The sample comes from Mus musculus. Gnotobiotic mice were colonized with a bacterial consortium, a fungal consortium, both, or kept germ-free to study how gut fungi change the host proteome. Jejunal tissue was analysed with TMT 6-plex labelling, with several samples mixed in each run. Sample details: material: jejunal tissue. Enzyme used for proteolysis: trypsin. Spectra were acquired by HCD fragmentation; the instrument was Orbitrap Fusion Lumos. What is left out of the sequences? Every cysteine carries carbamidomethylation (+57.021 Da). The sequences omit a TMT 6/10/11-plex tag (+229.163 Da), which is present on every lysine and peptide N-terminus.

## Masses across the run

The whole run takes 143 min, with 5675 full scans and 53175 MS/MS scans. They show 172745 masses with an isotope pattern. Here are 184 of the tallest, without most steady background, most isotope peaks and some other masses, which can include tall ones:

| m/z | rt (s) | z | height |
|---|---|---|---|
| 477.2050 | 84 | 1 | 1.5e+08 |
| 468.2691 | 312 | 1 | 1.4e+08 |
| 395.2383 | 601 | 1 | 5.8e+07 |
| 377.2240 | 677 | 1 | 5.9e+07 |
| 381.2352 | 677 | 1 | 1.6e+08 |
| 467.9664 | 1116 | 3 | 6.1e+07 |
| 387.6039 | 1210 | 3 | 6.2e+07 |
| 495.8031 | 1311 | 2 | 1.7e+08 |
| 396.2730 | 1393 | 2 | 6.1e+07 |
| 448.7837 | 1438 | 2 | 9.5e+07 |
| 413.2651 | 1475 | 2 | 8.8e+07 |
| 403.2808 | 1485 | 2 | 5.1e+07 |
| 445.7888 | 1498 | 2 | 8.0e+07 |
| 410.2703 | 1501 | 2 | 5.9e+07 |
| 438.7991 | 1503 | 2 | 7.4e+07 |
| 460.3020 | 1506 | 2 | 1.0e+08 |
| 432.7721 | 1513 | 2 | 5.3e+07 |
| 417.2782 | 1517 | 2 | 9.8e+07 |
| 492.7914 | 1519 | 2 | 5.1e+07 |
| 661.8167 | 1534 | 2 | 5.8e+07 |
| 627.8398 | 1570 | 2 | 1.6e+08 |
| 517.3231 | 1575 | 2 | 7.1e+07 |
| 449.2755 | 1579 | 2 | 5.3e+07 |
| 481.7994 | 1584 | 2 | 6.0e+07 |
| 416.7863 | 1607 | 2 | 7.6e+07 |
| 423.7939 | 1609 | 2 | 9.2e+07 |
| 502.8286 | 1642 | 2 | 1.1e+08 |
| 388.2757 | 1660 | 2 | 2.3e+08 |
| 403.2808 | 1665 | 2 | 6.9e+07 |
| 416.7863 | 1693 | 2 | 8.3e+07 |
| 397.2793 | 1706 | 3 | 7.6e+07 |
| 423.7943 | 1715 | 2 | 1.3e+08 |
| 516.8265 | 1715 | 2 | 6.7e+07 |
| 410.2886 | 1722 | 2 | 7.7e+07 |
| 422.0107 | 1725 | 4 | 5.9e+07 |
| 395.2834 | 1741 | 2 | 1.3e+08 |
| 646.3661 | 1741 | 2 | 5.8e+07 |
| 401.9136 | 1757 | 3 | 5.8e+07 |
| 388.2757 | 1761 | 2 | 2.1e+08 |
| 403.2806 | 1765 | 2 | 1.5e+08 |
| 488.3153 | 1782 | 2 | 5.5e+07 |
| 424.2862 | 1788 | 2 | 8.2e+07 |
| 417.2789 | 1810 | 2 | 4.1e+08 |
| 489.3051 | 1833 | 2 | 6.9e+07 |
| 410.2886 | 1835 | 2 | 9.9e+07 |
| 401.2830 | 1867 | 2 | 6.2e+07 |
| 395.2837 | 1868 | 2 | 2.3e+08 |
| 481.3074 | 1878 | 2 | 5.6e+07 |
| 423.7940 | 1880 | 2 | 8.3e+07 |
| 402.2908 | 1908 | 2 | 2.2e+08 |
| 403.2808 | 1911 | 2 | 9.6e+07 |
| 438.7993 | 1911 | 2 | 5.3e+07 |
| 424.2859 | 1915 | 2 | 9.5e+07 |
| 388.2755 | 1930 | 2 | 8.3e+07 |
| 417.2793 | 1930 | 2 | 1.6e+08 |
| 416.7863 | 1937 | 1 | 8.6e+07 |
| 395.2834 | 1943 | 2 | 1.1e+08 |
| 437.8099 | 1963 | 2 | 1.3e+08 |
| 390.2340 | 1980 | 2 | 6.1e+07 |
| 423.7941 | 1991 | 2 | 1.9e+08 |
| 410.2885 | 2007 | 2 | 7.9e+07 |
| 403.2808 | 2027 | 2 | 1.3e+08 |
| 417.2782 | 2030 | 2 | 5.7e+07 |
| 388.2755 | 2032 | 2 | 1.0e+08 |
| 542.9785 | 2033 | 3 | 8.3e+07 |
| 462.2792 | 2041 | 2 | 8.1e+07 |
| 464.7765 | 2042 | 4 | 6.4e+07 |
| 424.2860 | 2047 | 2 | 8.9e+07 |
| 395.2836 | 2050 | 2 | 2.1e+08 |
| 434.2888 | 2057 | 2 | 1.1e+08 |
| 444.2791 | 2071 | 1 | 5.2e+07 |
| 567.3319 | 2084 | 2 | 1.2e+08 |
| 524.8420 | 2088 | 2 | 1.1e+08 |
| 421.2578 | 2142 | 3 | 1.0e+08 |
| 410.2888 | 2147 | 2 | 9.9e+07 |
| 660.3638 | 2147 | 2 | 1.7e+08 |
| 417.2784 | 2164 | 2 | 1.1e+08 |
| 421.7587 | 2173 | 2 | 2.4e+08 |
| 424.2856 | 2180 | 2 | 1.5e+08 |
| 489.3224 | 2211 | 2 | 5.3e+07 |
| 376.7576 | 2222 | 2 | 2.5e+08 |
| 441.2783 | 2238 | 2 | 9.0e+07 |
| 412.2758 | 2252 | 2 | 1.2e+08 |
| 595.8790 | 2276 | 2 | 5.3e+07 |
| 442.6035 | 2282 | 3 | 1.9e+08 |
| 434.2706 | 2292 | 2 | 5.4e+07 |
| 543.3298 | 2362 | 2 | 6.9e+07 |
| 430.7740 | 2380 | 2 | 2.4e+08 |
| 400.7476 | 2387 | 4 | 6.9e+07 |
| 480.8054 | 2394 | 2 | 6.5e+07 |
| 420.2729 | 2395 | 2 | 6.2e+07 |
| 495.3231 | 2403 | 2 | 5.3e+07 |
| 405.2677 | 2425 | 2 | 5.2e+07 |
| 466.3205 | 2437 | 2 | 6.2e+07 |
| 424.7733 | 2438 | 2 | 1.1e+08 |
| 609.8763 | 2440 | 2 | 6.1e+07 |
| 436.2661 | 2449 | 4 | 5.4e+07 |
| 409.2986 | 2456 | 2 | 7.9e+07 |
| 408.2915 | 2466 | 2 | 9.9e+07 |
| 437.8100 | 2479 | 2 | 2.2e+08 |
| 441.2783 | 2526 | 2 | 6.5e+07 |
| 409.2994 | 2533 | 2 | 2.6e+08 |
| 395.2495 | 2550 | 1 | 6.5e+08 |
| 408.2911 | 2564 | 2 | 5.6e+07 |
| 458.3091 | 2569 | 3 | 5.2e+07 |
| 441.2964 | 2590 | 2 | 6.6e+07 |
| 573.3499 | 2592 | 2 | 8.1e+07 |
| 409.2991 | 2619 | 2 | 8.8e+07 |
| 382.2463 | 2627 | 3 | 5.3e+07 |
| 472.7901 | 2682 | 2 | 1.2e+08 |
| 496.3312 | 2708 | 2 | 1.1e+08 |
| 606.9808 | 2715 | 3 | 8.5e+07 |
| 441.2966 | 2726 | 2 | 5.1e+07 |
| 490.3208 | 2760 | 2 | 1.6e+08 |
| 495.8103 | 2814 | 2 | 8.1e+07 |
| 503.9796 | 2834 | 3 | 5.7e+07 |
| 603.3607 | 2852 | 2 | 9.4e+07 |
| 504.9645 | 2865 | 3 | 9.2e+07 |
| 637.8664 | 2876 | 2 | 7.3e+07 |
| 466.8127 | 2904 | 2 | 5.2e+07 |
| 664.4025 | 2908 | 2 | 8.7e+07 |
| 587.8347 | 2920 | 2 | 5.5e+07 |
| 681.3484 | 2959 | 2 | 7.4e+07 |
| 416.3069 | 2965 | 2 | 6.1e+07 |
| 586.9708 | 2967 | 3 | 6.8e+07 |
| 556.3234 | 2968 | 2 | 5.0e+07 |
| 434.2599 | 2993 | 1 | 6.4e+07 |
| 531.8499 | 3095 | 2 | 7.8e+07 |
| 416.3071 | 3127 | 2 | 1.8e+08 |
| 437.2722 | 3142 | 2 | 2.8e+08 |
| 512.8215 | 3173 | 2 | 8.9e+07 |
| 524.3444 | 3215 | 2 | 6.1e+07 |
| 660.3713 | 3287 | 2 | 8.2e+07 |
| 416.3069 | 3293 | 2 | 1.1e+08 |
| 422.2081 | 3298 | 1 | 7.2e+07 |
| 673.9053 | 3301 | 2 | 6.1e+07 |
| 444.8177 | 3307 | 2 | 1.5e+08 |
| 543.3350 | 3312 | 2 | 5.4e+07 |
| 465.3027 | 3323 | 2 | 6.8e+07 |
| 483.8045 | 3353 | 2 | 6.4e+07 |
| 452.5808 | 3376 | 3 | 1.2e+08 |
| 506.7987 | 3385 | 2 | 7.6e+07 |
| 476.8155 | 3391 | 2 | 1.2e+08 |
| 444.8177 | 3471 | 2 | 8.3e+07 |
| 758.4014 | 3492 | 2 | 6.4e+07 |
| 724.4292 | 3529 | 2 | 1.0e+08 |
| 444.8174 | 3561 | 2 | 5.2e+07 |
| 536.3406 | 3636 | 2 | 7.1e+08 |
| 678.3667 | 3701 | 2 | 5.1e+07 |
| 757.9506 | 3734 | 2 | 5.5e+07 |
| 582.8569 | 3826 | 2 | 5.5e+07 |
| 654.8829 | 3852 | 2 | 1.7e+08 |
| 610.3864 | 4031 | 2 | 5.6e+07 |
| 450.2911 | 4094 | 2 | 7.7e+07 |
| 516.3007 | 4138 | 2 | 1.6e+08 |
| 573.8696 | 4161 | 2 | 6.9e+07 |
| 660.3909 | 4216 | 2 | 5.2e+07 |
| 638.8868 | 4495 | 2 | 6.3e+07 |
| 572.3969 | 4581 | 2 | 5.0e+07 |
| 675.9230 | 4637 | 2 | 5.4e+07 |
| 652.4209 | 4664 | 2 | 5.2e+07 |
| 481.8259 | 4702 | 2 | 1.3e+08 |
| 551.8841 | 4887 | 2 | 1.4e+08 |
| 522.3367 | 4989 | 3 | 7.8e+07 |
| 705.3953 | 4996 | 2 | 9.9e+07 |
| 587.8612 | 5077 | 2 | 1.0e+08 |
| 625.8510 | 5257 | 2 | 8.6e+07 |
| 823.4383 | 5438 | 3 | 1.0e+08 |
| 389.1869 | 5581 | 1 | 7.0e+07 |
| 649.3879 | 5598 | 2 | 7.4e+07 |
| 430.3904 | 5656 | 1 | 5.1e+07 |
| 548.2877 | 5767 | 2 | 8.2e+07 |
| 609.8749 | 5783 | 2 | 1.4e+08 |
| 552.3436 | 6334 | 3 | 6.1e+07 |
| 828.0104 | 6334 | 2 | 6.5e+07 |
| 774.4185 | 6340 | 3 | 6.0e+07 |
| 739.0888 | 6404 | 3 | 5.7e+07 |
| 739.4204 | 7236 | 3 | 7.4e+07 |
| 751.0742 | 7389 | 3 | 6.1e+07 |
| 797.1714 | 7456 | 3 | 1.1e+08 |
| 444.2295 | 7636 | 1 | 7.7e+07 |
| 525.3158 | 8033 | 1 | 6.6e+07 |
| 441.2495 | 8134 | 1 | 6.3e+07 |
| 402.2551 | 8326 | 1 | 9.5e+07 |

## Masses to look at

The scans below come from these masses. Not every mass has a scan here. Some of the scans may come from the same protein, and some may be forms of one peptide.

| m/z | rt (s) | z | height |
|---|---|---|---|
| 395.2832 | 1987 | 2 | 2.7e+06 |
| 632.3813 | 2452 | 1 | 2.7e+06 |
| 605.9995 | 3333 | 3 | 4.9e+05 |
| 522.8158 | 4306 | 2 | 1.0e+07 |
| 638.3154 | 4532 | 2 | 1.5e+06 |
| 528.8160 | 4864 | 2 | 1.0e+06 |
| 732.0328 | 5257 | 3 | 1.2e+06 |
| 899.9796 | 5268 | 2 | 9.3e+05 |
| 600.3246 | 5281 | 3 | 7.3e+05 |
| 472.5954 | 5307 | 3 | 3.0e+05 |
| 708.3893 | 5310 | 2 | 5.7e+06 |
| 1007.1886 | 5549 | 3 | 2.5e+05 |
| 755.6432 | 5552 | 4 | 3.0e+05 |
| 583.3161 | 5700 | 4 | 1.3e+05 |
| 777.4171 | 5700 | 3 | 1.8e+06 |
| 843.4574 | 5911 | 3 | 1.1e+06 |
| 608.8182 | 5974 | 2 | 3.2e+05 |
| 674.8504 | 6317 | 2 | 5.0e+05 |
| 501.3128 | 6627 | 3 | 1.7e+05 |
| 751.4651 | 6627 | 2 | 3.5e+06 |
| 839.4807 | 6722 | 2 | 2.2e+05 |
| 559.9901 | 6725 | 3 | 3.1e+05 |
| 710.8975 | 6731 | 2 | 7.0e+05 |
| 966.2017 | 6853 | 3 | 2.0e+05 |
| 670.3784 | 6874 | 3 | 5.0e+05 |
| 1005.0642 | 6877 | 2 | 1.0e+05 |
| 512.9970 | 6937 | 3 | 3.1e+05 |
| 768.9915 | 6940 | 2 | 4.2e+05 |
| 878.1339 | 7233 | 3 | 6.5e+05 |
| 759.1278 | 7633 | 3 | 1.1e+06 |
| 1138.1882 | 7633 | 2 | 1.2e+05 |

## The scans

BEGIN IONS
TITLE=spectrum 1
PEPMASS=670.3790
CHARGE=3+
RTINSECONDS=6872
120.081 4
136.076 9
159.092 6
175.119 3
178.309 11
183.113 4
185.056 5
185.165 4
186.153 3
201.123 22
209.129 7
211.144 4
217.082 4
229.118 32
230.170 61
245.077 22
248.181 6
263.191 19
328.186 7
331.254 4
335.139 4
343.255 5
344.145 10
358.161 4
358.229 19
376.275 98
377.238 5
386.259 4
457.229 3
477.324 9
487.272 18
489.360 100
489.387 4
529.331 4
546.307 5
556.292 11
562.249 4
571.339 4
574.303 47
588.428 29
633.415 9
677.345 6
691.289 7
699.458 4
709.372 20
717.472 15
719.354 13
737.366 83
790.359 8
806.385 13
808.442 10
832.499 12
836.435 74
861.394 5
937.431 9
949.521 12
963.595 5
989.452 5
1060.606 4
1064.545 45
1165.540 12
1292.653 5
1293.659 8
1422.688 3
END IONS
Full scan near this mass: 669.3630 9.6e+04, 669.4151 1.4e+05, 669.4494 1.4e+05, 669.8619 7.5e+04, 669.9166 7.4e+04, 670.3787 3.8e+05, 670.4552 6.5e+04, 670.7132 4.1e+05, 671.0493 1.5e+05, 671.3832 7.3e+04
Marked peaks: 136.076 is imm. Y, 201.123 is int. LD-CO, 217.082 is int. ES, 229.118 is int. LD, 230.170 is whole tag, 245.077 is int. DE, 328.186 is int. VLD, 344.145 is int. DLD, 358.161 is int. LDE, 358.229 is b1+, 376.275 is y1+, 457.229 is int. LDLD, 487.272 is b2+, 489.360 is y2+, 546.307 is a3+, 556.292 is b3-H2O+, 574.303 is b3+, 588.428 is y3+, 699.458 is y4-H2O+, 709.372 is a4+, 717.472 is y4+, 719.354 is b4-H2O+, 737.366 is b4+, 808.442 is a5+, 832.499 is y5+, 836.435 is b5+, 949.521 is b6+, 1060.606 is y7+, 1064.545 is b7+, 1292.653 is b9+, 1293.659 is b9+ 13C
ID: QESYVLDLDEVIK
Certainty: 0.99
Not ruled out: nothing close

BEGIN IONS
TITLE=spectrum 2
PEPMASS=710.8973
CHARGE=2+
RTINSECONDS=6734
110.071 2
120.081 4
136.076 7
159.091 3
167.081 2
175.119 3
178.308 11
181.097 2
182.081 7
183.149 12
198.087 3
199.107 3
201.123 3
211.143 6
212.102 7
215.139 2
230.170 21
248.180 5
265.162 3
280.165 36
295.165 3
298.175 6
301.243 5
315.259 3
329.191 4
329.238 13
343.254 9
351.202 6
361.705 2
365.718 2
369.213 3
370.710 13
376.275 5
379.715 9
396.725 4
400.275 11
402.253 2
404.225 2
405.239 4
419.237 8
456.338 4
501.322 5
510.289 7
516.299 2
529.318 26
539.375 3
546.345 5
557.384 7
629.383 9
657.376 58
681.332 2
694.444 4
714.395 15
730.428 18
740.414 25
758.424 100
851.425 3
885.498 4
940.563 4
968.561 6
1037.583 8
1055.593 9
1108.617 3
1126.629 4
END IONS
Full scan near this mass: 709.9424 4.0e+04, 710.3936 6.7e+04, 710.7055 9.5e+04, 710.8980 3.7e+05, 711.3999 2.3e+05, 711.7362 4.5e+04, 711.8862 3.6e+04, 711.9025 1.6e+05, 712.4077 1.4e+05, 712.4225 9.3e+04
Marked peaks: 136.076 is imm. Y, 181.097 is int. TP-H2O, 182.081 is y1+, 183.149 is int. PL-CO, 199.107 is int. TP, 201.123 is int. LS, 211.143 is int. PL, 230.170 is whole tag, 280.165 is int. PLS-H2O, 295.165 is y2+, 298.175 is int. PLS, 301.243 is a1+, 329.238 is b1+, 369.213 is int. PLSA, 400.275 is b2+, 501.322 is a3+, 529.318 is b3+, 629.383 is a4+, 657.376 is b4+, 730.428 is a5+, 740.414 is b5-H2O+, 758.424 is b5+, 940.563 is a7+, 968.561 is b7+, 1037.583 is b8-H2O+, 1055.593 is b8+, 1108.617 is b9-H2O+, 1126.629 is b9+
ID: VAEQTPLSALY
Certainty: 0.99
Not ruled out: nothing close

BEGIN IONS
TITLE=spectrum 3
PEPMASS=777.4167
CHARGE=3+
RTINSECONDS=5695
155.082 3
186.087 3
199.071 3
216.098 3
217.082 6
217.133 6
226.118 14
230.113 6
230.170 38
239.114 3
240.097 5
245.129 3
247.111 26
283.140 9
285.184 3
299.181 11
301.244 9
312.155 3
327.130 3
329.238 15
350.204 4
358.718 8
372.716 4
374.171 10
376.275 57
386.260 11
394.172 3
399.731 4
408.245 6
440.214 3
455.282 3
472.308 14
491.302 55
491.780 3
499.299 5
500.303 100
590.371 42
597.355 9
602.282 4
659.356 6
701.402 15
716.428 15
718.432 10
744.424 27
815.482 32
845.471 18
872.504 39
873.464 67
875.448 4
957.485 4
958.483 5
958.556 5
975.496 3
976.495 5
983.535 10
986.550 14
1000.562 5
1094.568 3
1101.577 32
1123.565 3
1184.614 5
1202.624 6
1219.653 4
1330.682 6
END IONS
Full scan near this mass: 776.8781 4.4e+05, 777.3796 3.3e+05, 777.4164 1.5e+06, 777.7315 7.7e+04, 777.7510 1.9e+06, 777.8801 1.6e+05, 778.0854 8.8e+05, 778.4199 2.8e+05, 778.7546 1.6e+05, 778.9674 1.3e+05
Marked peaks: 155.082 is int. GP, 186.087 is int. QG, 199.071 is int. DT-H2O, 217.082 is int. DT, 217.133 is int. PF-CO, 226.118 is int. PQ, 230.113 is int. TQ, 230.170 is whole tag, 245.129 is int. PF, 283.140 is int. QGP, 301.244 is a1+, 329.238 is b1+, 374.171 is int. PFE, 376.275 is y1+, 386.260 is b2+, 399.731 is y5-NH3++, 408.245 is y5++, 440.214 is int. PQVD, 472.308 is a3+, 491.302 is y2+, 491.780 is y7-H2O++, 500.303 is b3+, 590.371 is y3+, 597.355 is b4+, 602.282 is int. PFELD, 701.402 is y4-NH3+, 716.428 is a5+, 718.432 is y4+, 744.424 is b5+, 815.482 is y5+, 845.471 is a6+, 872.504 is y6+, 873.464 is b6+, 958.556 is a7+, 983.535 is y7-NH3+, 986.550 is b7+, 1000.562 is y7+, 1101.577 is b8+, 1184.614 is b9-H2O+, 1202.624 is b9+, 1330.682 is b10+
ID: VGNPFELDTQQGPQVDK
Certainty: 0.99
Not ruled out: nothing close

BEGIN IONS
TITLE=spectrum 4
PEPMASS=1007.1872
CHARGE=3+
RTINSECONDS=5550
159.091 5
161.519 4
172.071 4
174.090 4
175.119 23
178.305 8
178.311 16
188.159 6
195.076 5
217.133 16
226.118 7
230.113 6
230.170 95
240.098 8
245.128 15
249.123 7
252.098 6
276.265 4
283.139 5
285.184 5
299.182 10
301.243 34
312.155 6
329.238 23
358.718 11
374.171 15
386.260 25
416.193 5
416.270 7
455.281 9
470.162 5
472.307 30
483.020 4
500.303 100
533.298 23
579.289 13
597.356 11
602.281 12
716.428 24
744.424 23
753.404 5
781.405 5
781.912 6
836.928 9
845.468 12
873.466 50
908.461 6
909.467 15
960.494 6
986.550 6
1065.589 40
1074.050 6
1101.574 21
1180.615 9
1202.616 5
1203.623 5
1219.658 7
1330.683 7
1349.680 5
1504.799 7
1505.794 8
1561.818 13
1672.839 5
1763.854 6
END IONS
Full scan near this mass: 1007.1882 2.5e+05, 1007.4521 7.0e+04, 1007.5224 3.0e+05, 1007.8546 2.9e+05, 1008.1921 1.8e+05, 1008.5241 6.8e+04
Relative to scan 3, the neutral mass is about 689.31 Da heavier. Shared peaks include that scan's b3+, b4+, b5+, b6+, b7+, b8+, b9+ and b10+. Moved by the same mass: that scan's y1+ to 1065.589 (y6+ here), y2+ to 1180.615 (y7+ here), y5+ to 1504.799 (y10+ here), y6+ to 1561.818 (y11+ here).
Marked peaks: 172.071 is int. GN, 175.119 is y1+, 217.133 is int. PF-CO, 226.118 is y3++, 230.113 is int. TQ, 230.170 is whole tag, 245.128 is int. PF, 283.139 is int. QGP, 301.243 is a1+, 329.238 is b1+, 374.171 is int. PFE, 386.260 is b2+, 416.193 is int. GNPF, 472.307 is a3+, 500.303 is b3+, 533.298 is y6++, 579.289 is y4+, 597.356 is b4+, 602.281 is int. PFELD, 716.428 is a5+, 744.424 is b5+, 781.405 is y11++, 781.912 is y11++ 13C, 836.928 is y12-NH3++, 845.468 is a6+, 873.466 is b6+, 909.467 is y13++, 986.550 is b7+, 1065.589 is y6+, 1074.050 is y16++, 1101.574 is b8+, 1180.615 is y7+, 1202.616 is b9+, 1203.623 is b9+ 13C, 1330.683 is b10+, 1504.799 is y10+, 1505.794 is y10+ 13C, 1561.818 is y11+, 1672.839 is y12-NH3+
ID: VGNPFELDTQQGPQVDKEQFER
Certainty: 0.99
Not ruled out: nothing close

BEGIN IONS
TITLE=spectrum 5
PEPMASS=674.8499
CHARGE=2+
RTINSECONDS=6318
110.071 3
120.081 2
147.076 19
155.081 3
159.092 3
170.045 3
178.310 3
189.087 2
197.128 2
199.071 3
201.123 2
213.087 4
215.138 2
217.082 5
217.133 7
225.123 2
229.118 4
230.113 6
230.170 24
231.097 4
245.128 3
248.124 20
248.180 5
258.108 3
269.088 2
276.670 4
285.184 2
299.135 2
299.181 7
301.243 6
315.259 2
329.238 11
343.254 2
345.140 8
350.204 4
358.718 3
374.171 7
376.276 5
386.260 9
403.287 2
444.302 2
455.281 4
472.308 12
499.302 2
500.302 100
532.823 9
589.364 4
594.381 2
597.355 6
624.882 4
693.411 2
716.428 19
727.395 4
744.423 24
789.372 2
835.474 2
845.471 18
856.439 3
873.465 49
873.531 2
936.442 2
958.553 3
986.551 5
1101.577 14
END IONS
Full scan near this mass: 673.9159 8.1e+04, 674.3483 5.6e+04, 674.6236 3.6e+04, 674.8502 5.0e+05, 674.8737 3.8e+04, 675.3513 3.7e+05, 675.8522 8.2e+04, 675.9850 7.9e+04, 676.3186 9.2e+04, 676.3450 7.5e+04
Relative to scan 3, this peptide measures about 981.54 Da lighter. Recurring here: that scan's b1+, b2+, b3+, b4+, b5+, b6+, b7+ and b8+.
Marked peaks: 120.081 is imm. F, 147.076 is y1+, 189.087 is int. DT-CO, 199.071 is int. DT-H2O, 201.123 is int. LD-CO, 217.082 is int. DT, 217.133 is int. PF-CO, 229.118 is int. LD, 230.113 is y2-H2O+, 230.170 is whole tag, 231.097 is y2-NH3+, 245.128 is int. PF, 248.124 is y2+, 301.243 is a1+, 329.238 is b1+, 345.140 is y3-H2O+, 374.171 is int. PFE, 386.260 is b2+, 472.308 is a3+, 500.302 is b3+, 597.355 is b4+, 716.428 is a5+, 727.395 is b5-NH3+, 744.423 is b5+, 845.471 is a6+, 856.439 is b6-NH3+, 873.465 is b6+, 958.553 is a7+, 986.551 is b7+, 1101.577 is b8+
ID: VGNPFELDTQ
Certainty: 0.99
Not ruled out: nothing close

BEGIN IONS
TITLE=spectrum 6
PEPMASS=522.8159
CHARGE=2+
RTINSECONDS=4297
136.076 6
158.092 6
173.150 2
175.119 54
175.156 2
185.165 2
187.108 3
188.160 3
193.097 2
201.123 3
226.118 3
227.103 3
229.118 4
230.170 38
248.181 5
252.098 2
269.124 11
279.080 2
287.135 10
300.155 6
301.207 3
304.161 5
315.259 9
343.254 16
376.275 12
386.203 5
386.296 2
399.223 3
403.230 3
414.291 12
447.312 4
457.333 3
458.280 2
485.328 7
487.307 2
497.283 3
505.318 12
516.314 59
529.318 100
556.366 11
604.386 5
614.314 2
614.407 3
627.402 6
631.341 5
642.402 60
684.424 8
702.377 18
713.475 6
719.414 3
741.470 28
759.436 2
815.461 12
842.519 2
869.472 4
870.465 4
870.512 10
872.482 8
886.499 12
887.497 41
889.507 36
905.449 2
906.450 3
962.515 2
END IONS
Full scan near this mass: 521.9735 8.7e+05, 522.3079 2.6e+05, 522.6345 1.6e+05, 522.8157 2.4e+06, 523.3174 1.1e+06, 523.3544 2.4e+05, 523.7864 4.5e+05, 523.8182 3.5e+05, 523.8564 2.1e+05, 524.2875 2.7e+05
Marked peaks: 158.092 is y1-NH3+, 175.119 is y1+, 201.123 is int. DL-CO, 229.118 is int. DL, 230.170 is whole tag, 287.135 is y2-NH3+, 300.155 is int. ADL, 304.161 is y2+, 315.259 is a1+, 343.254 is b1+, 386.203 is y3-NH3+, 386.296 is a2+, 399.223 is int. ADLV, 403.230 is y3+, 414.291 is b2+, 516.314 is y4+, 529.318 is b3+, 614.314 is y5-NH3+, 614.407 is a4+, 631.341 is y5+, 642.402 is b4+, 702.377 is y6+, 713.475 is a5+, 741.470 is b5+, 842.519 is a6+, 870.512 is b6+
ID: LADLVER
Certainty: 0.99
Not ruled out: nothing close

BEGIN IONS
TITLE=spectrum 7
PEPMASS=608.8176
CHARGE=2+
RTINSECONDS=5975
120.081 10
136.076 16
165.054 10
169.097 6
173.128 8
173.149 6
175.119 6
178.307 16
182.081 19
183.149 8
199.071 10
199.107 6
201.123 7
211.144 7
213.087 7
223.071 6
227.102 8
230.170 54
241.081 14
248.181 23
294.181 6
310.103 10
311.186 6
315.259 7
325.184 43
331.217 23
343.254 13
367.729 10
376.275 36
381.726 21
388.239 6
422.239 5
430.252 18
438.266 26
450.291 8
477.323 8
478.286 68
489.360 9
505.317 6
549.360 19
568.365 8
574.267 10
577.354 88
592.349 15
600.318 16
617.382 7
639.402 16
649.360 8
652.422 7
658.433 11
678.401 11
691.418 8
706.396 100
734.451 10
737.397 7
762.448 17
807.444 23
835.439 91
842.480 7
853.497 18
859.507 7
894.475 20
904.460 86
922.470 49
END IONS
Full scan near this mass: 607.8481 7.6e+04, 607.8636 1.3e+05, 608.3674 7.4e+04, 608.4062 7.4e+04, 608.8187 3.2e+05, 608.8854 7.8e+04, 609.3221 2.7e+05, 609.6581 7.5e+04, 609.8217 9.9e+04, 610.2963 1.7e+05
Marked peaks: 120.081 is imm. F, 136.076 is imm. Y, 173.128 is int. SI-CO, 182.081 is y1+, 201.123 is int. SI, 230.170 is whole tag, 331.217 is b1+, 450.291 is a2+, 478.286 is b2+, 549.360 is a3+, 577.354 is b3+, 678.401 is a4+, 706.396 is b4+, 807.444 is a5+, 835.439 is b5+, 894.475 is a6+, 904.460 is b6-H2O+, 922.470 is b6+
ID: TFVEESIY
Certainty: 0.99
Not ruled out: nothing close

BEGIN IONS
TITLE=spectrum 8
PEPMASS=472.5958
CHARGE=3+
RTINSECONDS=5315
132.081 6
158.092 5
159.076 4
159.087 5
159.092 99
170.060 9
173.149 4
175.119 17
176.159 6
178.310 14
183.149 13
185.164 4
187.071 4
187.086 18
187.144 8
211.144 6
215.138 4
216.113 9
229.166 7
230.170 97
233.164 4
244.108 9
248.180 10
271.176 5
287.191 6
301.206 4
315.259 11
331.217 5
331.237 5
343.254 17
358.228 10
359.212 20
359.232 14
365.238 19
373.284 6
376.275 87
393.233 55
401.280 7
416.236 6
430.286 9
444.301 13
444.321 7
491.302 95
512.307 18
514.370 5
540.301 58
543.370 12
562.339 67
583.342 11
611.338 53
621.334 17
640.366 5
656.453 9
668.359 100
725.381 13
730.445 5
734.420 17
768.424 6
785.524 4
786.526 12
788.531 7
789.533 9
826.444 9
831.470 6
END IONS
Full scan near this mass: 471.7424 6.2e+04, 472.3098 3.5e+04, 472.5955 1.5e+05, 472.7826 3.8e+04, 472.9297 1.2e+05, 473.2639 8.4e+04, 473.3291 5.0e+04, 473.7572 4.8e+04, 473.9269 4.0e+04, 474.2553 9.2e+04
Marked peaks: 159.076 is int. AD-CO, 159.092 is imm. W, 187.071 is int. AD, 216.113 is int. GW-CO, 230.170 is whole tag, 244.108 is int. GW, 365.238 is a1+, 376.275 is y1+, 393.233 is b1+, 491.302 is y2+, 512.307 is a2+, 540.301 is b2+, 562.339 is y3+, 583.342 is a3+, 611.338 is b3+, 640.366 is a4+, 668.359 is b4+
ID: YFAGWADK
Certainty: 0.99
Not ruled out: nothing close

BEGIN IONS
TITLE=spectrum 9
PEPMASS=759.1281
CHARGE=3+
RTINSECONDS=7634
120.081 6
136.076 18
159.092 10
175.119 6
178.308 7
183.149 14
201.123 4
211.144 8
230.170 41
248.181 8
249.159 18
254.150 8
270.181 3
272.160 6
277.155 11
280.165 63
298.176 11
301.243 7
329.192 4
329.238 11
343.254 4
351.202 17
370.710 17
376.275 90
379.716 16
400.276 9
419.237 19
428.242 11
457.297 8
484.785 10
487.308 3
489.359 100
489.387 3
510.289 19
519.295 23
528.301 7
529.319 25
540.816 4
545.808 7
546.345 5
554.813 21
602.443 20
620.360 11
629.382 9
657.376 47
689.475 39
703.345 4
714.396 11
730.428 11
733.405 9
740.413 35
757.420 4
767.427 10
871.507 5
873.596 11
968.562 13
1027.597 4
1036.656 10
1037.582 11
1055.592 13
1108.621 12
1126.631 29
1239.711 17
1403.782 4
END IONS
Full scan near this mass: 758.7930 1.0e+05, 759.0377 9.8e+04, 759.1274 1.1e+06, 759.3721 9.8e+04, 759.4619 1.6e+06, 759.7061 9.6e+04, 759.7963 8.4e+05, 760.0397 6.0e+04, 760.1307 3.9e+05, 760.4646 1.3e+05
Against scan 2, the neutral mass is about 854.58 Da heavier. Recurring here: scan 2's b1+, b2+, b3+, b4+, b7+, b8+ and b9+. Shifted by that mass: scan 2's y1+ to 1036.656 (y7+ here).
Marked peaks: 136.076 is imm. Y, 183.149 is int. PL-CO, 201.123 is int. LS, 211.144 is int. PL, 230.170 is whole tag, 249.159 is int. LY-CO, 254.150 is int. LSA-H2O, 272.160 is int. LSA, 277.155 is int. LY, 280.165 is int. PLS-H2O, 298.176 is int. PLS, 301.243 is a1+, 329.238 is b1+, 376.275 is y1+, 400.276 is b2+, 489.359 is y2+, 529.319 is b3+, 602.443 is y3+, 629.382 is a4+, 657.376 is b4+, 689.475 is y4+, 740.413 is b5-H2O+, 873.596 is y6+, 968.562 is b7+, 1027.597 is a8+, 1036.656 is y7+, 1037.582 is b8-H2O+, 1055.592 is b8+, 1108.621 is b9-H2O+, 1126.631 is b9+, 1239.711 is b10+
ID: VAEQTPLSALYLASLIK
Certainty: 0.99
Not ruled out: nothing close

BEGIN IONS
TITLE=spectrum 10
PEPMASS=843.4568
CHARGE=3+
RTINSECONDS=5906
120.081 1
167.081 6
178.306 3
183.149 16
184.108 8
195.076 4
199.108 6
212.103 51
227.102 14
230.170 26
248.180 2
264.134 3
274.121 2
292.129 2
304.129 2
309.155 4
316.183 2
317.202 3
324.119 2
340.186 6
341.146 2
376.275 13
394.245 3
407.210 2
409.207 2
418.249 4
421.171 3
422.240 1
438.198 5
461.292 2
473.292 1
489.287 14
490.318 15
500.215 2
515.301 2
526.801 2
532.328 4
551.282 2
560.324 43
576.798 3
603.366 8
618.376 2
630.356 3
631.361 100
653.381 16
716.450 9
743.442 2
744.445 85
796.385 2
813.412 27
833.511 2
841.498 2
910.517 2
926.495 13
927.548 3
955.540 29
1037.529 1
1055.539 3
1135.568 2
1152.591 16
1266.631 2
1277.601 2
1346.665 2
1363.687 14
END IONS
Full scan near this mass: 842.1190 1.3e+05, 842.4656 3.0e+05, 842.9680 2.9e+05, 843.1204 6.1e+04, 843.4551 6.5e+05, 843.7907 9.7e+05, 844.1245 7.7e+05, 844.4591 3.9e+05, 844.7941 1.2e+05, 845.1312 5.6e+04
Marked peaks: 184.108 is int. PN-CO, 199.108 is int. PE-CO, 212.103 is int. PN, 227.102 is int. PE, 230.170 is whole tag, 274.121 is int. IC, 309.155 is int. PNP, 317.202 is b1+, 340.186 is int. PEI, 341.146 is int. NPE, 376.275 is y1+, 407.210 is y4++, 418.249 is b2+, 422.240 is int. LPNP, 438.198 is int. PNPE, 461.292 is a3+, 473.292 is y2-NH3+, 489.287 is b3+, 490.318 is y2+, 500.215 is int. PEIC, 532.328 is a4+, 551.282 is int. PNPEI, 560.324 is b4+, 576.798 is y7++, 603.366 is a5+, 631.361 is b5+, 653.381 is y3+, 716.450 is a6+, 744.445 is b6+, 796.385 is y4-NH3+, 813.412 is y4+, 841.498 is b7+, 926.495 is y5+, 927.548 is a8+, 955.540 is b8+, 1037.529 is y6-H2O+, 1055.539 is y6+, 1135.568 is y7-NH3+, 1152.591 is y7+, 1266.631 is y8+, 1346.665 is y9-NH3+, 1363.687 is y9+
ID: STAAALPNPIPNPEICYNK
Certainty: 0.99
Not ruled out: nothing close

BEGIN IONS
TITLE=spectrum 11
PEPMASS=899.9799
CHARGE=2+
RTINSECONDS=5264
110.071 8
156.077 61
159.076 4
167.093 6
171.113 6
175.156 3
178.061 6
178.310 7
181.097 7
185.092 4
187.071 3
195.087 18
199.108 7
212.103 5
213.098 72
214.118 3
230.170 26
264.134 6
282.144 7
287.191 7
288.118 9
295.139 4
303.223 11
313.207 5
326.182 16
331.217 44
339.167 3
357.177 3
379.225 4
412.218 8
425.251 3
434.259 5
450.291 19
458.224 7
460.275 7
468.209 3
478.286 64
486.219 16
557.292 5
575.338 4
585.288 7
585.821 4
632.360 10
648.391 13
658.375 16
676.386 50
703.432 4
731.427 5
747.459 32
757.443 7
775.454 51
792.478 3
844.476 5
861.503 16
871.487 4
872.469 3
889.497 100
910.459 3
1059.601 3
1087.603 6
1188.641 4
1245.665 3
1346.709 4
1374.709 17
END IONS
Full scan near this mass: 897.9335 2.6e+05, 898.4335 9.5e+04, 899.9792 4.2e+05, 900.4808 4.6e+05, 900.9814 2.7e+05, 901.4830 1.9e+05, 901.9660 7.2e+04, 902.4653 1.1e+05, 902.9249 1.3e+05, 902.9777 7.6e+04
Marked peaks: 110.071 is imm. H, 156.077 is y1+, 159.076 is int. TG, 171.113 is int. IG, 181.097 is int. PT-H2O, 187.071 is int. GE, 195.087 is y2-H2O+, 199.108 is int. PT, 212.103 is int. NP, 213.098 is y2+, 214.118 is int. VN, 230.170 is whole tag, 288.118 is int. TGE, 303.223 is a1+, 326.182 is y3+, 331.217 is b1+, 357.177 is int. PTTG, 412.218 is int. PTVN, 425.251 is y4+, 450.291 is a2+, 460.275 is b2-H2O+, 478.286 is b2+, 486.219 is int. PTTGE, 575.338 is b3+, 585.288 is int. PTTGEV, 648.391 is a4+, 658.375 is b4-H2O+, 676.386 is b4+, 747.459 is a5+, 757.443 is b5-H2O+, 775.454 is b5+, 861.503 is a6+, 871.487 is b6-H2O+, 872.469 is b6-NH3+, 889.497 is b6+, 910.459 is y9+, 1059.601 is a8+, 1087.603 is b8+, 1188.641 is b9+, 1245.665 is b10+, 1346.709 is a11+, 1374.709 is b11+
ID: TFPTVNPTTGEVIGH
Certainty: 0.99
Not ruled out: nothing close

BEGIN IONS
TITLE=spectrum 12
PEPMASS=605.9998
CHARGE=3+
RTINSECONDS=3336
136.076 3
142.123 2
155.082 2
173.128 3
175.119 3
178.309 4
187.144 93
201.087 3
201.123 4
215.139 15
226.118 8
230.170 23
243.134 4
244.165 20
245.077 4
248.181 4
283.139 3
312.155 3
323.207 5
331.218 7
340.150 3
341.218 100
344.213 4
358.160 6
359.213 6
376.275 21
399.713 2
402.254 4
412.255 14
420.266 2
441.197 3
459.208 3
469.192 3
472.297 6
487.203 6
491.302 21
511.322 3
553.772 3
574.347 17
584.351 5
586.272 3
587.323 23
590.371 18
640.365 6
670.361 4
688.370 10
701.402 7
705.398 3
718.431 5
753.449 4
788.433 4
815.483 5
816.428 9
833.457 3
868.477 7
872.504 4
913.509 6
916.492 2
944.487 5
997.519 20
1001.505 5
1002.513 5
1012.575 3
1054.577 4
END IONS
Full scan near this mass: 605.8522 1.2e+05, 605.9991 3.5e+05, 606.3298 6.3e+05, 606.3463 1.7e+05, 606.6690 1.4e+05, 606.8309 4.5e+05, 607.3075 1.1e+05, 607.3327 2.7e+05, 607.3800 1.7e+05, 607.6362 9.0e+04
Compared with scan 3, the neutral mass is about 514.25 Da lighter. Recurring here: that scan's y1+, y2+, y3+, y4+, y5+ and y6+. Shifted by that mass: that scan's b6+ to 359.213 (b1+ here), b7+ to 472.297 (b2+ here), b8+ to 587.323 (b3+ here), b9+ to 688.370 (b4+ here), b10+ to 816.428 (b5+ here).
Marked peaks: 230.170 is whole tag, 283.139 is int. QGP, 331.218 is a1+, 359.213 is b1+, 376.275 is y1+, 472.297 is b2+, 491.302 is y2+, 587.323 is b3+, 590.371 is y3+, 670.361 is b4-H2O+, 688.370 is b4+, 701.402 is y4-NH3+, 718.431 is y4+, 788.433 is a5+, 815.483 is y5+, 816.428 is b5+, 872.504 is y6+, 916.492 is a6+, 944.487 is b6+, 1001.505 is b7+, 1002.513 is b7+ 13C
ID: ELDTQQGPQVDK
Certainty: 0.99
Not ruled out: nothing close

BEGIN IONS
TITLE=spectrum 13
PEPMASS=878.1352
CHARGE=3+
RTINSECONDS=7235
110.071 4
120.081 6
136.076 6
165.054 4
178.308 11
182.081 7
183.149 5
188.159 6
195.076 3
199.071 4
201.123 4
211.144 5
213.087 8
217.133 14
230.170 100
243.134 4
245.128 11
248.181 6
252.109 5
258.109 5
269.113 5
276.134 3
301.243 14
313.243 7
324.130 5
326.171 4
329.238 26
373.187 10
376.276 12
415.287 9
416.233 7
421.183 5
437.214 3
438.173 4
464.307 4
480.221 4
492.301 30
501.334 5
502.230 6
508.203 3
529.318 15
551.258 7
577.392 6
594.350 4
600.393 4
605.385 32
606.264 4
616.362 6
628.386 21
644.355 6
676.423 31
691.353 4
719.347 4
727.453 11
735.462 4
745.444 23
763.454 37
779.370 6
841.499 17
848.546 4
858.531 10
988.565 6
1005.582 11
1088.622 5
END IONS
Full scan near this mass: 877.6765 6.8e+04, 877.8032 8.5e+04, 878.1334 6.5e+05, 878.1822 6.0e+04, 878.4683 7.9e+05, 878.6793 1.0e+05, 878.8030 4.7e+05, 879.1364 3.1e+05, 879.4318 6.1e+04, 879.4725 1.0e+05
Marked peaks: 120.081 is imm. F, 136.076 is imm. Y, 182.081 is y1+, 230.170 is whole tag, 269.113 is y2+, 301.243 is a1+, 329.238 is b1+, 373.187 is int. PFQ, 464.307 is a2+, 492.301 is b2+, 502.230 is int. PFQE, 508.203 is y4-H2O+, 577.392 is a3+, 605.385 is b3+, 644.355 is int. DNGK, 676.423 is b4+, 735.462 is a5+, 745.444 is b5-H2O+, 763.454 is b5+, 858.531 is b6-H2O+, 1005.582 is b7+, 1088.622 is b8-H2O+
ID: VYLASLETLDNGKPFQESY
Certainty: 0.90
Not ruled out: nothing close

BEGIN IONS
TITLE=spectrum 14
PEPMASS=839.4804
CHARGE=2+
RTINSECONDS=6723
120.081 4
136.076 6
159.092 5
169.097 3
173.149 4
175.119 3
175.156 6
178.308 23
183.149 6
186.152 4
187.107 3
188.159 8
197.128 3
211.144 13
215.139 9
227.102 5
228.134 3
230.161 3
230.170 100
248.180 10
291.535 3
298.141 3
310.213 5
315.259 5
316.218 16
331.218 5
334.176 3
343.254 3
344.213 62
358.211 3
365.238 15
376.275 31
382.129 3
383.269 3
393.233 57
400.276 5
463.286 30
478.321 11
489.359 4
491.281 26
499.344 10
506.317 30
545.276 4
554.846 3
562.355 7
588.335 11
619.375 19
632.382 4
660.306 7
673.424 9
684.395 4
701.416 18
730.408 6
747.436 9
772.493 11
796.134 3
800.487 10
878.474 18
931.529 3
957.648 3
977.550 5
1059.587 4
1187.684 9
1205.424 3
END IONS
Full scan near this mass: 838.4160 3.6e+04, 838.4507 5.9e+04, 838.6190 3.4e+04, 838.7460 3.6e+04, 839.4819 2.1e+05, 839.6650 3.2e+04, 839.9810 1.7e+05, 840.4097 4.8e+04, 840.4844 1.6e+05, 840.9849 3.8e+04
Marked peaks: 120.081 is imm. F, 159.092 is imm. W, 183.149 is int. PL-CO, 211.144 is int. PL, 230.170 is whole tag, 310.213 is int. PLV, 316.218 is a1+, 344.213 is b1+, 358.211 is int. FPL, 376.275 is y1+, 463.286 is a2+, 491.281 is b2+, 562.355 is y2+, 588.335 is b3+, 619.375 is y3+, 673.424 is a4+, 684.395 is b4-NH3+, 701.416 is b4+, 730.408 is y4-NH3+, 747.436 is y4+, 772.493 is a5+, 800.487 is b5+, 878.474 is y5+, 931.529 is b6+, 977.550 is y6+, 1059.587 is b7+, 1187.684 is y8+
ID: NFPLVMQGWK
Certainty: 0.99
Not ruled out: nothing close

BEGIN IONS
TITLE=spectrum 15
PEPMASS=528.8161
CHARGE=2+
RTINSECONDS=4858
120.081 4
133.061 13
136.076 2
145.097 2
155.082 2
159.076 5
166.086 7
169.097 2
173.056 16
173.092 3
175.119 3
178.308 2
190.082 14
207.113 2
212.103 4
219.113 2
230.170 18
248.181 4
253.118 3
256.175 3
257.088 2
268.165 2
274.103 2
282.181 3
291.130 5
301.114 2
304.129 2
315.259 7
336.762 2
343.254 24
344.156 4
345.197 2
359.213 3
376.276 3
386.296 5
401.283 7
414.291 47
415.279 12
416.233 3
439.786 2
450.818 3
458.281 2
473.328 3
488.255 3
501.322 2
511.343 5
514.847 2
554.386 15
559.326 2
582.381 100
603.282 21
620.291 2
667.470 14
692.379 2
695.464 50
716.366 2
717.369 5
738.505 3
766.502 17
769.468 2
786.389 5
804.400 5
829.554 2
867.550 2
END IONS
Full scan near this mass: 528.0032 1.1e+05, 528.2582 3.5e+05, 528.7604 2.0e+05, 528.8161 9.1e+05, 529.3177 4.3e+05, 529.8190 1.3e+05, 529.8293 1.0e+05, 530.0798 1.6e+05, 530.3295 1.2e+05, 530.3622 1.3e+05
Marked peaks: 133.061 is y1+, 145.097 is int. AT-CO, 155.082 is int. AT-H2O, 159.076 is int. TG, 169.097 is int. AP, 173.056 is y2-NH3+, 173.092 is int. AT, 190.082 is y2+, 230.170 is whole tag, 274.103 is y3-NH3+, 282.181 is int. PAL, 291.130 is y3+, 315.259 is a1+, 343.254 is b1+, 344.156 is y4-H2O+, 386.296 is a2+, 414.291 is b2+, 511.343 is b3+, 554.386 is a4+, 582.381 is b4+, 667.470 is a5+, 695.464 is b5+, 738.505 is a6+, 766.502 is b6+, 867.550 is b7+
ID: LAPALATGN
Certainty: 0.99
Not ruled out: nothing close

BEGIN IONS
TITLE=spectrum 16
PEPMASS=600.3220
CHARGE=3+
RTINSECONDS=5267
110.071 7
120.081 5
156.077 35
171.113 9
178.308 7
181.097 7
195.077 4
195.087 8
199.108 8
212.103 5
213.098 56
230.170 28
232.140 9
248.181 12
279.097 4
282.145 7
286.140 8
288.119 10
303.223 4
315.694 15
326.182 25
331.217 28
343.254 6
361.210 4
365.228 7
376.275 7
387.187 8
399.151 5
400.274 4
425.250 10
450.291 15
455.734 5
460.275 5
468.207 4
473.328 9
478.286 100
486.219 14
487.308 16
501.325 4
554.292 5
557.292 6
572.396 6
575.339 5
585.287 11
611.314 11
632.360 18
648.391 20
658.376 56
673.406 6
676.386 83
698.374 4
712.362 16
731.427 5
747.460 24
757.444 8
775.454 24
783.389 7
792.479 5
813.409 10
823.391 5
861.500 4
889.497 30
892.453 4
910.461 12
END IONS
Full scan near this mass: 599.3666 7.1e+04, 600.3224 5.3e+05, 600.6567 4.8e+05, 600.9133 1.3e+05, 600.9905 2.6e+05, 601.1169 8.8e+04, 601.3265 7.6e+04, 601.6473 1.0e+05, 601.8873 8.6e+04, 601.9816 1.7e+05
Same neutral mass as scan 11, in a different charge state and at about the same time. The peaks in common include scan 11's b4+, b5+, b6+, y1+, y2+, y3+, y4+ and y9+.
Marked peaks: 110.071 is imm. H, 120.081 is imm. F, 156.077 is y1+, 171.113 is int. IG, 181.097 is int. PT-H2O, 195.087 is y2-H2O+, 199.108 is int. PT, 212.103 is int. NP, 213.098 is y2+, 230.170 is whole tag, 286.140 is int. GEV, 288.119 is int. TGE, 303.223 is a1+, 326.182 is y3+, 331.217 is b1+, 387.187 is int. TGEV, 425.250 is y4+, 450.291 is a2+, 455.734 is y9++, 460.275 is b2-H2O+, 478.286 is b2+, 486.219 is int. PTTGE, 554.292 is y5+, 575.339 is b3+, 585.287 is int. PTTGEV, 611.314 is y6+, 648.391 is a4+, 658.376 is b4-H2O+, 676.386 is b4+, 712.362 is y7+, 747.460 is a5+, 757.444 is b5-H2O+, 775.454 is b5+, 813.409 is y8+, 861.500 is a6+, 889.497 is b6+, 892.453 is y9-H2O+, 910.461 is y9+
ID: TFPTVNPTTGEVIGH
Certainty: 0.99
Not ruled out: nothing close

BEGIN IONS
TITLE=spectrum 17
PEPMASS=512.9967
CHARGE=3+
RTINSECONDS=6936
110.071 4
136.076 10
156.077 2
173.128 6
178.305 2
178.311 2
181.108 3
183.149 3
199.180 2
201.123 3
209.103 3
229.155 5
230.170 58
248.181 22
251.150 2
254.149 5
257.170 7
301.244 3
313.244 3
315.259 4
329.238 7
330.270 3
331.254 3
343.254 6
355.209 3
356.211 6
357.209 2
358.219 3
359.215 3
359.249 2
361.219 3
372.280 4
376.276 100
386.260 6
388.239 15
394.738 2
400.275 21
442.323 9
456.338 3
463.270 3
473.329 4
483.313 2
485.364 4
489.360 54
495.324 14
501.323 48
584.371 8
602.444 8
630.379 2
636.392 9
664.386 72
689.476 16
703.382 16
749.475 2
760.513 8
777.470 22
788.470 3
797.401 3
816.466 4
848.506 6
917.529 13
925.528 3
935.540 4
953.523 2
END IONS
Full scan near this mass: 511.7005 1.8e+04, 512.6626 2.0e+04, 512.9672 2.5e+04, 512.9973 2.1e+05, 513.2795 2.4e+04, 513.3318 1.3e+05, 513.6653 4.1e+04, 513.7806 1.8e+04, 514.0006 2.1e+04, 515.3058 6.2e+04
Compared with scan 9, the neutral mass is about 738.39 Da lighter. Shared peaks include that scan's y1+, y2+, y3+ and y4+. Moved by the same mass: scan 9's b9+ to 388.239 (b2+ here), b10+ to 501.323 (b3+ here).
Marked peaks: 136.076 is imm. Y, 173.128 is int. SL-CO, 201.123 is int. SL, 230.170 is whole tag, 359.249 is y1-NH3+, 376.276 is y1+, 388.239 is b2+, 473.329 is a3+, 483.313 is b3-H2O+, 489.360 is y2+, 501.323 is b3+, 602.444 is y3+, 636.392 is a4+, 664.386 is b4+, 689.476 is y4+, 749.475 is a5+, 760.513 is y5+, 777.470 is b5+, 848.506 is b6+, 917.529 is b7-H2O+, 935.540 is b7+
ID: SALYLASLIK
Certainty: 0.99
Not ruled out: nothing close

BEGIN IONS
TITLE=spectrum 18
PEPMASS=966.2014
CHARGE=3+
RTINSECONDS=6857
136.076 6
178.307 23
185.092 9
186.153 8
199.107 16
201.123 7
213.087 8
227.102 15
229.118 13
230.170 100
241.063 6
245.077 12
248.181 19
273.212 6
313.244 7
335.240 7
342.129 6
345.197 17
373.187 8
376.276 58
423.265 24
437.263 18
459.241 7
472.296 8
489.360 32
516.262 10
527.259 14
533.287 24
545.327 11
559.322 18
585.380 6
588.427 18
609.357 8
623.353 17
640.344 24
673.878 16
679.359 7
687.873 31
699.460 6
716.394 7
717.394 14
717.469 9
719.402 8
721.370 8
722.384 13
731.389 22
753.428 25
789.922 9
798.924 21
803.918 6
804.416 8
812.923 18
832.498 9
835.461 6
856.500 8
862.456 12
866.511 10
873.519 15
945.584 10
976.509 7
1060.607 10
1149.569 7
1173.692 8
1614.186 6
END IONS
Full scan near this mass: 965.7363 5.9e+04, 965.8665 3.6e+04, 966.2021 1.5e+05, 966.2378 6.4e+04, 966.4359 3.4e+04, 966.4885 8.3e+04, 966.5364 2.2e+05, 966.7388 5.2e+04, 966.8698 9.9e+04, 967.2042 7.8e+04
Relative to scan 1, the neutral mass is about 887.47 Da heavier. The peaks in common include scan 1's y1+, y2+, y3+, y4+, y5+ and y7+.
Marked peaks: 136.076 is imm. Y, 201.123 is int. LD-CO, 229.118 is int. LD, 230.170 is whole tag, 245.077 is int. DE, 345.197 is b1+, 373.187 is int. PFQ, 376.276 is y1+, 437.263 is b4++, 459.241 is b2+, 489.360 is y2+, 516.262 is b3+, 559.322 is b6++, 588.427 is y3+, 623.353 is b7++, 679.359 is b8-NH3++, 687.873 is b8++, 699.460 is y4-H2O+, 717.469 is y4+, 722.384 is b9-H2O++, 731.389 is b9++, 803.918 is b10-H2O++, 804.416 is b10-NH3++, 812.923 is b10++, 832.498 is y5+, 856.500 is b4-NH3+, 862.456 is b11++, 873.519 is b4+, 945.584 is y6+, 976.509 is b13++, 1060.607 is y7+, 1173.692 is y8+
ID: DNGKPFQESYVLDLDEVIK
Certainty: 0.99
Not ruled out: nothing close

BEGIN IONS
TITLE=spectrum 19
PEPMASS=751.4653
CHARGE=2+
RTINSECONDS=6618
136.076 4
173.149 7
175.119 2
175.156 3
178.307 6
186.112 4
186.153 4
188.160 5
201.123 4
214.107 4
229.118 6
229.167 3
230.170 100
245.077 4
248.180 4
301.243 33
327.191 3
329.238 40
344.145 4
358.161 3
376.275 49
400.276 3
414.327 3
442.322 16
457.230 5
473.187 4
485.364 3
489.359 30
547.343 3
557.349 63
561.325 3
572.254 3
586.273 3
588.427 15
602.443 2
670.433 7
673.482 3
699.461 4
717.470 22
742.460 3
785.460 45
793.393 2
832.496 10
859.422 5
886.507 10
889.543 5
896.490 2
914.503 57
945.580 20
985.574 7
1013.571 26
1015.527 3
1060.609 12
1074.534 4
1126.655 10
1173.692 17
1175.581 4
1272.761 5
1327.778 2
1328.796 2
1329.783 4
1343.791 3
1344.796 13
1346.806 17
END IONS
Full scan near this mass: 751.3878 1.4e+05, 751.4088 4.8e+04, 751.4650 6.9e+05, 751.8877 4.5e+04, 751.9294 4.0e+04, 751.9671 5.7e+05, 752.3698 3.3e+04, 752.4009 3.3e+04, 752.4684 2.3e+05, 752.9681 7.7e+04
Compared with scan 1, this peptide measures about 507.20 Da lighter. The peaks in common include scan 1's y1+, y2+, y3+, y4+, y5+ and y7+. Shifted by that mass: scan 1's b5+ to 329.238 (b1+ here), b6+ to 442.322 (b2+ here), b7+ to 557.349 (b3+ here), b9+ to 785.460 (b5+ here).
Marked peaks: 201.123 is int. LD-CO, 229.118 is int. LD, 230.170 is whole tag, 245.077 is int. DE, 301.243 is a1+, 329.238 is b1+, 344.145 is int. DLD, 358.161 is int. LDE, 376.275 is y1+, 414.327 is a2+, 442.322 is b2+, 457.230 is int. LDLD, 473.187 is int. DLDE, 489.359 is y2+, 557.349 is b3+, 588.427 is y3+, 670.433 is b4+, 699.461 is y4-H2O+, 717.470 is y4+, 742.460 is precursor-H2O++, 785.460 is b5+, 832.496 is y5+, 886.507 is a6+, 896.490 is b6-H2O+, 914.503 is b6+, 945.580 is y6+, 985.574 is a7+, 1013.571 is b7+, 1060.609 is y7+, 1126.655 is b8+, 1173.692 is y8+
ID: VLDLDEVIK
Certainty: 0.99
Not ruled out: nothing close

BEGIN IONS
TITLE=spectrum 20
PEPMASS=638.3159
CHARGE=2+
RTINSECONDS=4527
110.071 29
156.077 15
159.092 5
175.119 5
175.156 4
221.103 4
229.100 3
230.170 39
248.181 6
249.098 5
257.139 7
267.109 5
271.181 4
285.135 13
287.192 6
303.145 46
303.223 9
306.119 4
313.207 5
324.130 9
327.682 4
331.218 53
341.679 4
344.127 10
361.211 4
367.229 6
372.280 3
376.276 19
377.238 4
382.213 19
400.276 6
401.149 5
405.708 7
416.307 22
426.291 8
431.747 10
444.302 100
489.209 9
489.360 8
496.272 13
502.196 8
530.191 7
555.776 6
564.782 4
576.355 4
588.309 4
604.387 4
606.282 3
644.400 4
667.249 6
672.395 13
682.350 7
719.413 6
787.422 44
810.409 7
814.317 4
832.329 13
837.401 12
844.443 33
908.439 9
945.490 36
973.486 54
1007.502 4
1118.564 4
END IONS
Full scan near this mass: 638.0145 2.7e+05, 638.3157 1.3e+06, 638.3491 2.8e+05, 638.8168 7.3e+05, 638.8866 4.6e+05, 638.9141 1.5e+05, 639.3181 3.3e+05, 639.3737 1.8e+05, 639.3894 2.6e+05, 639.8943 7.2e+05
Marked peaks: 110.071 is imm. H, 229.100 is int. PM, 230.170 is whole tag, 249.098 is int. EH-H2O, 267.109 is int. EH, 285.135 is y2-H2O+, 303.145 is y2+, 303.223 is a1+, 306.119 is int. GEH-H2O, 324.130 is int. GEH, 331.218 is b1+, 344.127 is int. PMD, 401.149 is int. PMDG, 416.307 is a2+, 426.291 is b2-H2O+, 444.302 is b2+, 489.209 is y4+, 530.191 is int. PMDGE, 555.776 is b8++, 644.400 is a4+, 667.249 is int. PMDGEH, 672.395 is b4+, 787.422 is b5+, 814.317 is y7-H2O+, 832.329 is y7+, 844.443 is b6+, 945.490 is a7+, 973.486 is b7+
ID: TIPMDGEHF
Certainty: 0.99
Not ruled out: nothing close

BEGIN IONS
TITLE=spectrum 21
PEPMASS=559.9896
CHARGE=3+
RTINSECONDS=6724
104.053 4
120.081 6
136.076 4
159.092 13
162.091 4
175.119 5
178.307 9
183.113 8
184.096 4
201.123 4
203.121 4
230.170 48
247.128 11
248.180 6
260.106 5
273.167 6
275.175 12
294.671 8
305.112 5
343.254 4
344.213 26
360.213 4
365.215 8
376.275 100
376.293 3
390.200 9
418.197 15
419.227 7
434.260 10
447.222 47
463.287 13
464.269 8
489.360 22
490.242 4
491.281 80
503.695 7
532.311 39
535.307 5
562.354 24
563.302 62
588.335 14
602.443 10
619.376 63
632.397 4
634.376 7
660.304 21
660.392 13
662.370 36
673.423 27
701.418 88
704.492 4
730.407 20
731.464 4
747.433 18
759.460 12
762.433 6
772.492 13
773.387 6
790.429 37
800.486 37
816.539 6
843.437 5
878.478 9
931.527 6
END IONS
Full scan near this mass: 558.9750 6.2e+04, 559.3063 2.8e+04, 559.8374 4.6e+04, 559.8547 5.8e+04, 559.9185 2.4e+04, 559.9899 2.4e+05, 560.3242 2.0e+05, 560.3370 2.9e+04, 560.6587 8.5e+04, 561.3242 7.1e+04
The same neutral mass as scan 14, in a different charge state and at about the same time. Recurring here: scan 14's b4+, b5+, b6+, y1+, y2+, y3+, y4+ and y5+.
Marked peaks: 104.053 is imm. M, 120.081 is imm. F, 159.092 is imm. W, 230.170 is whole tag, 260.106 is int. MQ, 273.167 is y2-NH3++, 344.213 is b1+, 376.275 is y1+, 463.287 is a2+, 491.281 is b2+, 562.354 is y2+, 588.335 is b3+, 619.376 is y3+, 673.423 is a4+, 701.418 is b4+, 730.407 is y4-NH3+, 747.433 is y4+, 772.492 is a5+, 800.486 is b5+, 878.478 is y5+, 931.527 is b6+
ID: NFPLVMQGWK
Certainty: 0.99
Not ruled out: nothing close

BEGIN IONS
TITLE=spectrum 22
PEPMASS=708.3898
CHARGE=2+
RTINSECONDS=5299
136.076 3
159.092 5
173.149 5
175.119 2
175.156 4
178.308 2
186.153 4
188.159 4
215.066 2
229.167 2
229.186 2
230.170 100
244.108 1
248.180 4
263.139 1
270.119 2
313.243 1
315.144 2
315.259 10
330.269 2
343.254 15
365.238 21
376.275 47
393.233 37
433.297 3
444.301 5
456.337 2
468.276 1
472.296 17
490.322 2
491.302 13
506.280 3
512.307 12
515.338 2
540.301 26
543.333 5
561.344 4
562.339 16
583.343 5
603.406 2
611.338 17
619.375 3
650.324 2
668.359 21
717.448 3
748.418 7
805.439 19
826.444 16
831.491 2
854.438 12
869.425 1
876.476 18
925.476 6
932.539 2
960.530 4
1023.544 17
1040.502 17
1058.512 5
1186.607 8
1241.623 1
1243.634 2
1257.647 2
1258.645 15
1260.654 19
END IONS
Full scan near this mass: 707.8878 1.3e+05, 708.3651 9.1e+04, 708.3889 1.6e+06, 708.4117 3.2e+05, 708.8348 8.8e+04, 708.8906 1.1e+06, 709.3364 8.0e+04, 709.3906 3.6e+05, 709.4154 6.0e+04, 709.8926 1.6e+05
The same neutral mass as scan 8, at another charge and at about the same time. Recurring here: that scan's b1+, b2+, b3+, b4+, y1+, y2+ and y3+.
Marked peaks: 136.076 is imm. Y, 159.092 is imm. W, 230.170 is whole tag, 244.108 is int. GW, 315.144 is int. AGW, 365.238 is a1+, 376.275 is y1+, 393.233 is b1+, 491.302 is y2+, 512.307 is a2+, 540.301 is b2+, 562.339 is y3+, 583.343 is a3+, 611.338 is b3+, 668.359 is b4+, 748.418 is y4+, 805.439 is y5+, 826.444 is a5+, 854.438 is b5+, 876.476 is y6+, 925.476 is b6+, 1023.544 is y7+, 1040.502 is b7+
ID: YFAGWADK
Certainty: 0.99
Not ruled out: nothing close

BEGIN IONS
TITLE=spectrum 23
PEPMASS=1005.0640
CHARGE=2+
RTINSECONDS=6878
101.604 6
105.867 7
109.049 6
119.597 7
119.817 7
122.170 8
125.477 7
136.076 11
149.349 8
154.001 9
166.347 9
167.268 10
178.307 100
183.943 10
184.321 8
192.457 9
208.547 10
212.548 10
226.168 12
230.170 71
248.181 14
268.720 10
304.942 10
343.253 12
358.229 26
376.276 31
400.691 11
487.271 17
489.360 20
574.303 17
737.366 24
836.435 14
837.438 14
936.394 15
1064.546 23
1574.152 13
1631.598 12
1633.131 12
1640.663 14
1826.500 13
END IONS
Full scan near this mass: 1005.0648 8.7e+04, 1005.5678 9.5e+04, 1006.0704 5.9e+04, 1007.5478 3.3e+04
The same neutral mass as scan 1, at another charge and at about the same time. Shared peaks include scan 1's b1+, b2+, b3+, b4+, b5+, b7+, y1+ and y2+.
Marked peaks: 136.076 is imm. Y, 230.170 is whole tag, 358.229 is b1+, 376.276 is y1+, 487.271 is b2+, 489.360 is y2+, 574.303 is b3+, 737.366 is b4+, 836.435 is b5+, 837.438 is b5+ 13C, 1064.546 is b7+
ID: QESYVLDLDEVIK
Certainty: 0.99
Not ruled out: nothing close

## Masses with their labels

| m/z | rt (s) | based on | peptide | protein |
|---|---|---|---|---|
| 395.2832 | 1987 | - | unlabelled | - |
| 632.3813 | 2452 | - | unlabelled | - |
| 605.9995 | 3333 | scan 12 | ELDTQQGPQVDK | Aldh1b1 |
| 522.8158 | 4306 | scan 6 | LADLVER | Aldh1b1 (or a close relative) |
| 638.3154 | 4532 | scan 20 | TIPMDGEHF | Aldh1b1 |
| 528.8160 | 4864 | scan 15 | LAPALATGN | Aldh1b1 |
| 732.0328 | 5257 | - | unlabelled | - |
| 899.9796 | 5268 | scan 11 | TFPTVNPTTGEVIGH | Aldh1b1 |
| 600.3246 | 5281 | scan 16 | TFPTVNPTTGEVIGH | Aldh1b1 |
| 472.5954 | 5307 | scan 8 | YFAGWADK | Aldh1b1 (or a close relative) |
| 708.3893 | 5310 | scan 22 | YFAGWADK | Aldh1b1 (or a close relative) |
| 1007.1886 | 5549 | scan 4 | VGNPFELDTQQGPQVDKEQFER | Aldh1b1 |
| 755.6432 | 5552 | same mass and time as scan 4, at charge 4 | VGNPFELDTQQGPQVDKEQFER | Aldh1b1 |
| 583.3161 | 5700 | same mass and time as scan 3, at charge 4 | VGNPFELDTQQGPQVDK | Aldh1b1 |
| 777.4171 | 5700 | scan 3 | VGNPFELDTQQGPQVDK | Aldh1b1 |
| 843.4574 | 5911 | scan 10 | STAAALPNPIPNPEICYNK | Aldh1b1 |
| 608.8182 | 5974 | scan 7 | TFVEESIY | Aldh1b1 |
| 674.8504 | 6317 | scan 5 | VGNPFELDTQ | Aldh1b1 |
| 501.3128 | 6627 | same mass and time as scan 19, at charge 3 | VLDLDEVIK | Aldh1b1 |
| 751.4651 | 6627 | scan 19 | VLDLDEVIK | Aldh1b1 |
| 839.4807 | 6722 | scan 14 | NFPLVMQGWK | Aldh1b1 |
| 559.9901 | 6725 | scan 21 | NFPLVMQGWK | Aldh1b1 |
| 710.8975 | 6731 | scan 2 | VAEQTPLSALY | Aldh1b1 |
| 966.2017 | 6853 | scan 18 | DNGKPFQESYVLDLDEVIK | Aldh1b1 |
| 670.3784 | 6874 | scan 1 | QESYVLDLDEVIK | Aldh1b1 |
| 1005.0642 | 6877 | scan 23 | QESYVLDLDEVIK | Aldh1b1 |
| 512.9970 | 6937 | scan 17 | SALYLASLIK | Aldh1b1 |
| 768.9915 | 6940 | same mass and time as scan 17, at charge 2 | SALYLASLIK | Aldh1b1 |
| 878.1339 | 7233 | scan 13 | VYLASLETLDNGKPFQESY | Aldh1b1 |
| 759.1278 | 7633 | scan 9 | VAEQTPLSALYLASLIK | Aldh1b1 |
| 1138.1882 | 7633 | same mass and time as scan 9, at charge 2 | VAEQTPLSALYLASLIK | Aldh1b1 |

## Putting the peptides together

- Scans 1, 2, 3, 4, 5, 6, 7, 8, 9, 10, 11, 12, 13, 14, 15, 16, 17, 18, 19, 20, 21, 22 and 23: 19 peptides of Aldehyde dehydrogenase X, mitochondrial (Aldh1b1, Q9CZS1). These scans cover residues 22-40, 55-69, 110-116, 119-146, 150-157, 162-170, 188-206, 212-228, 327-334 and 350-371 of its 519 residues. 2 of the peptides could also come from a close relative.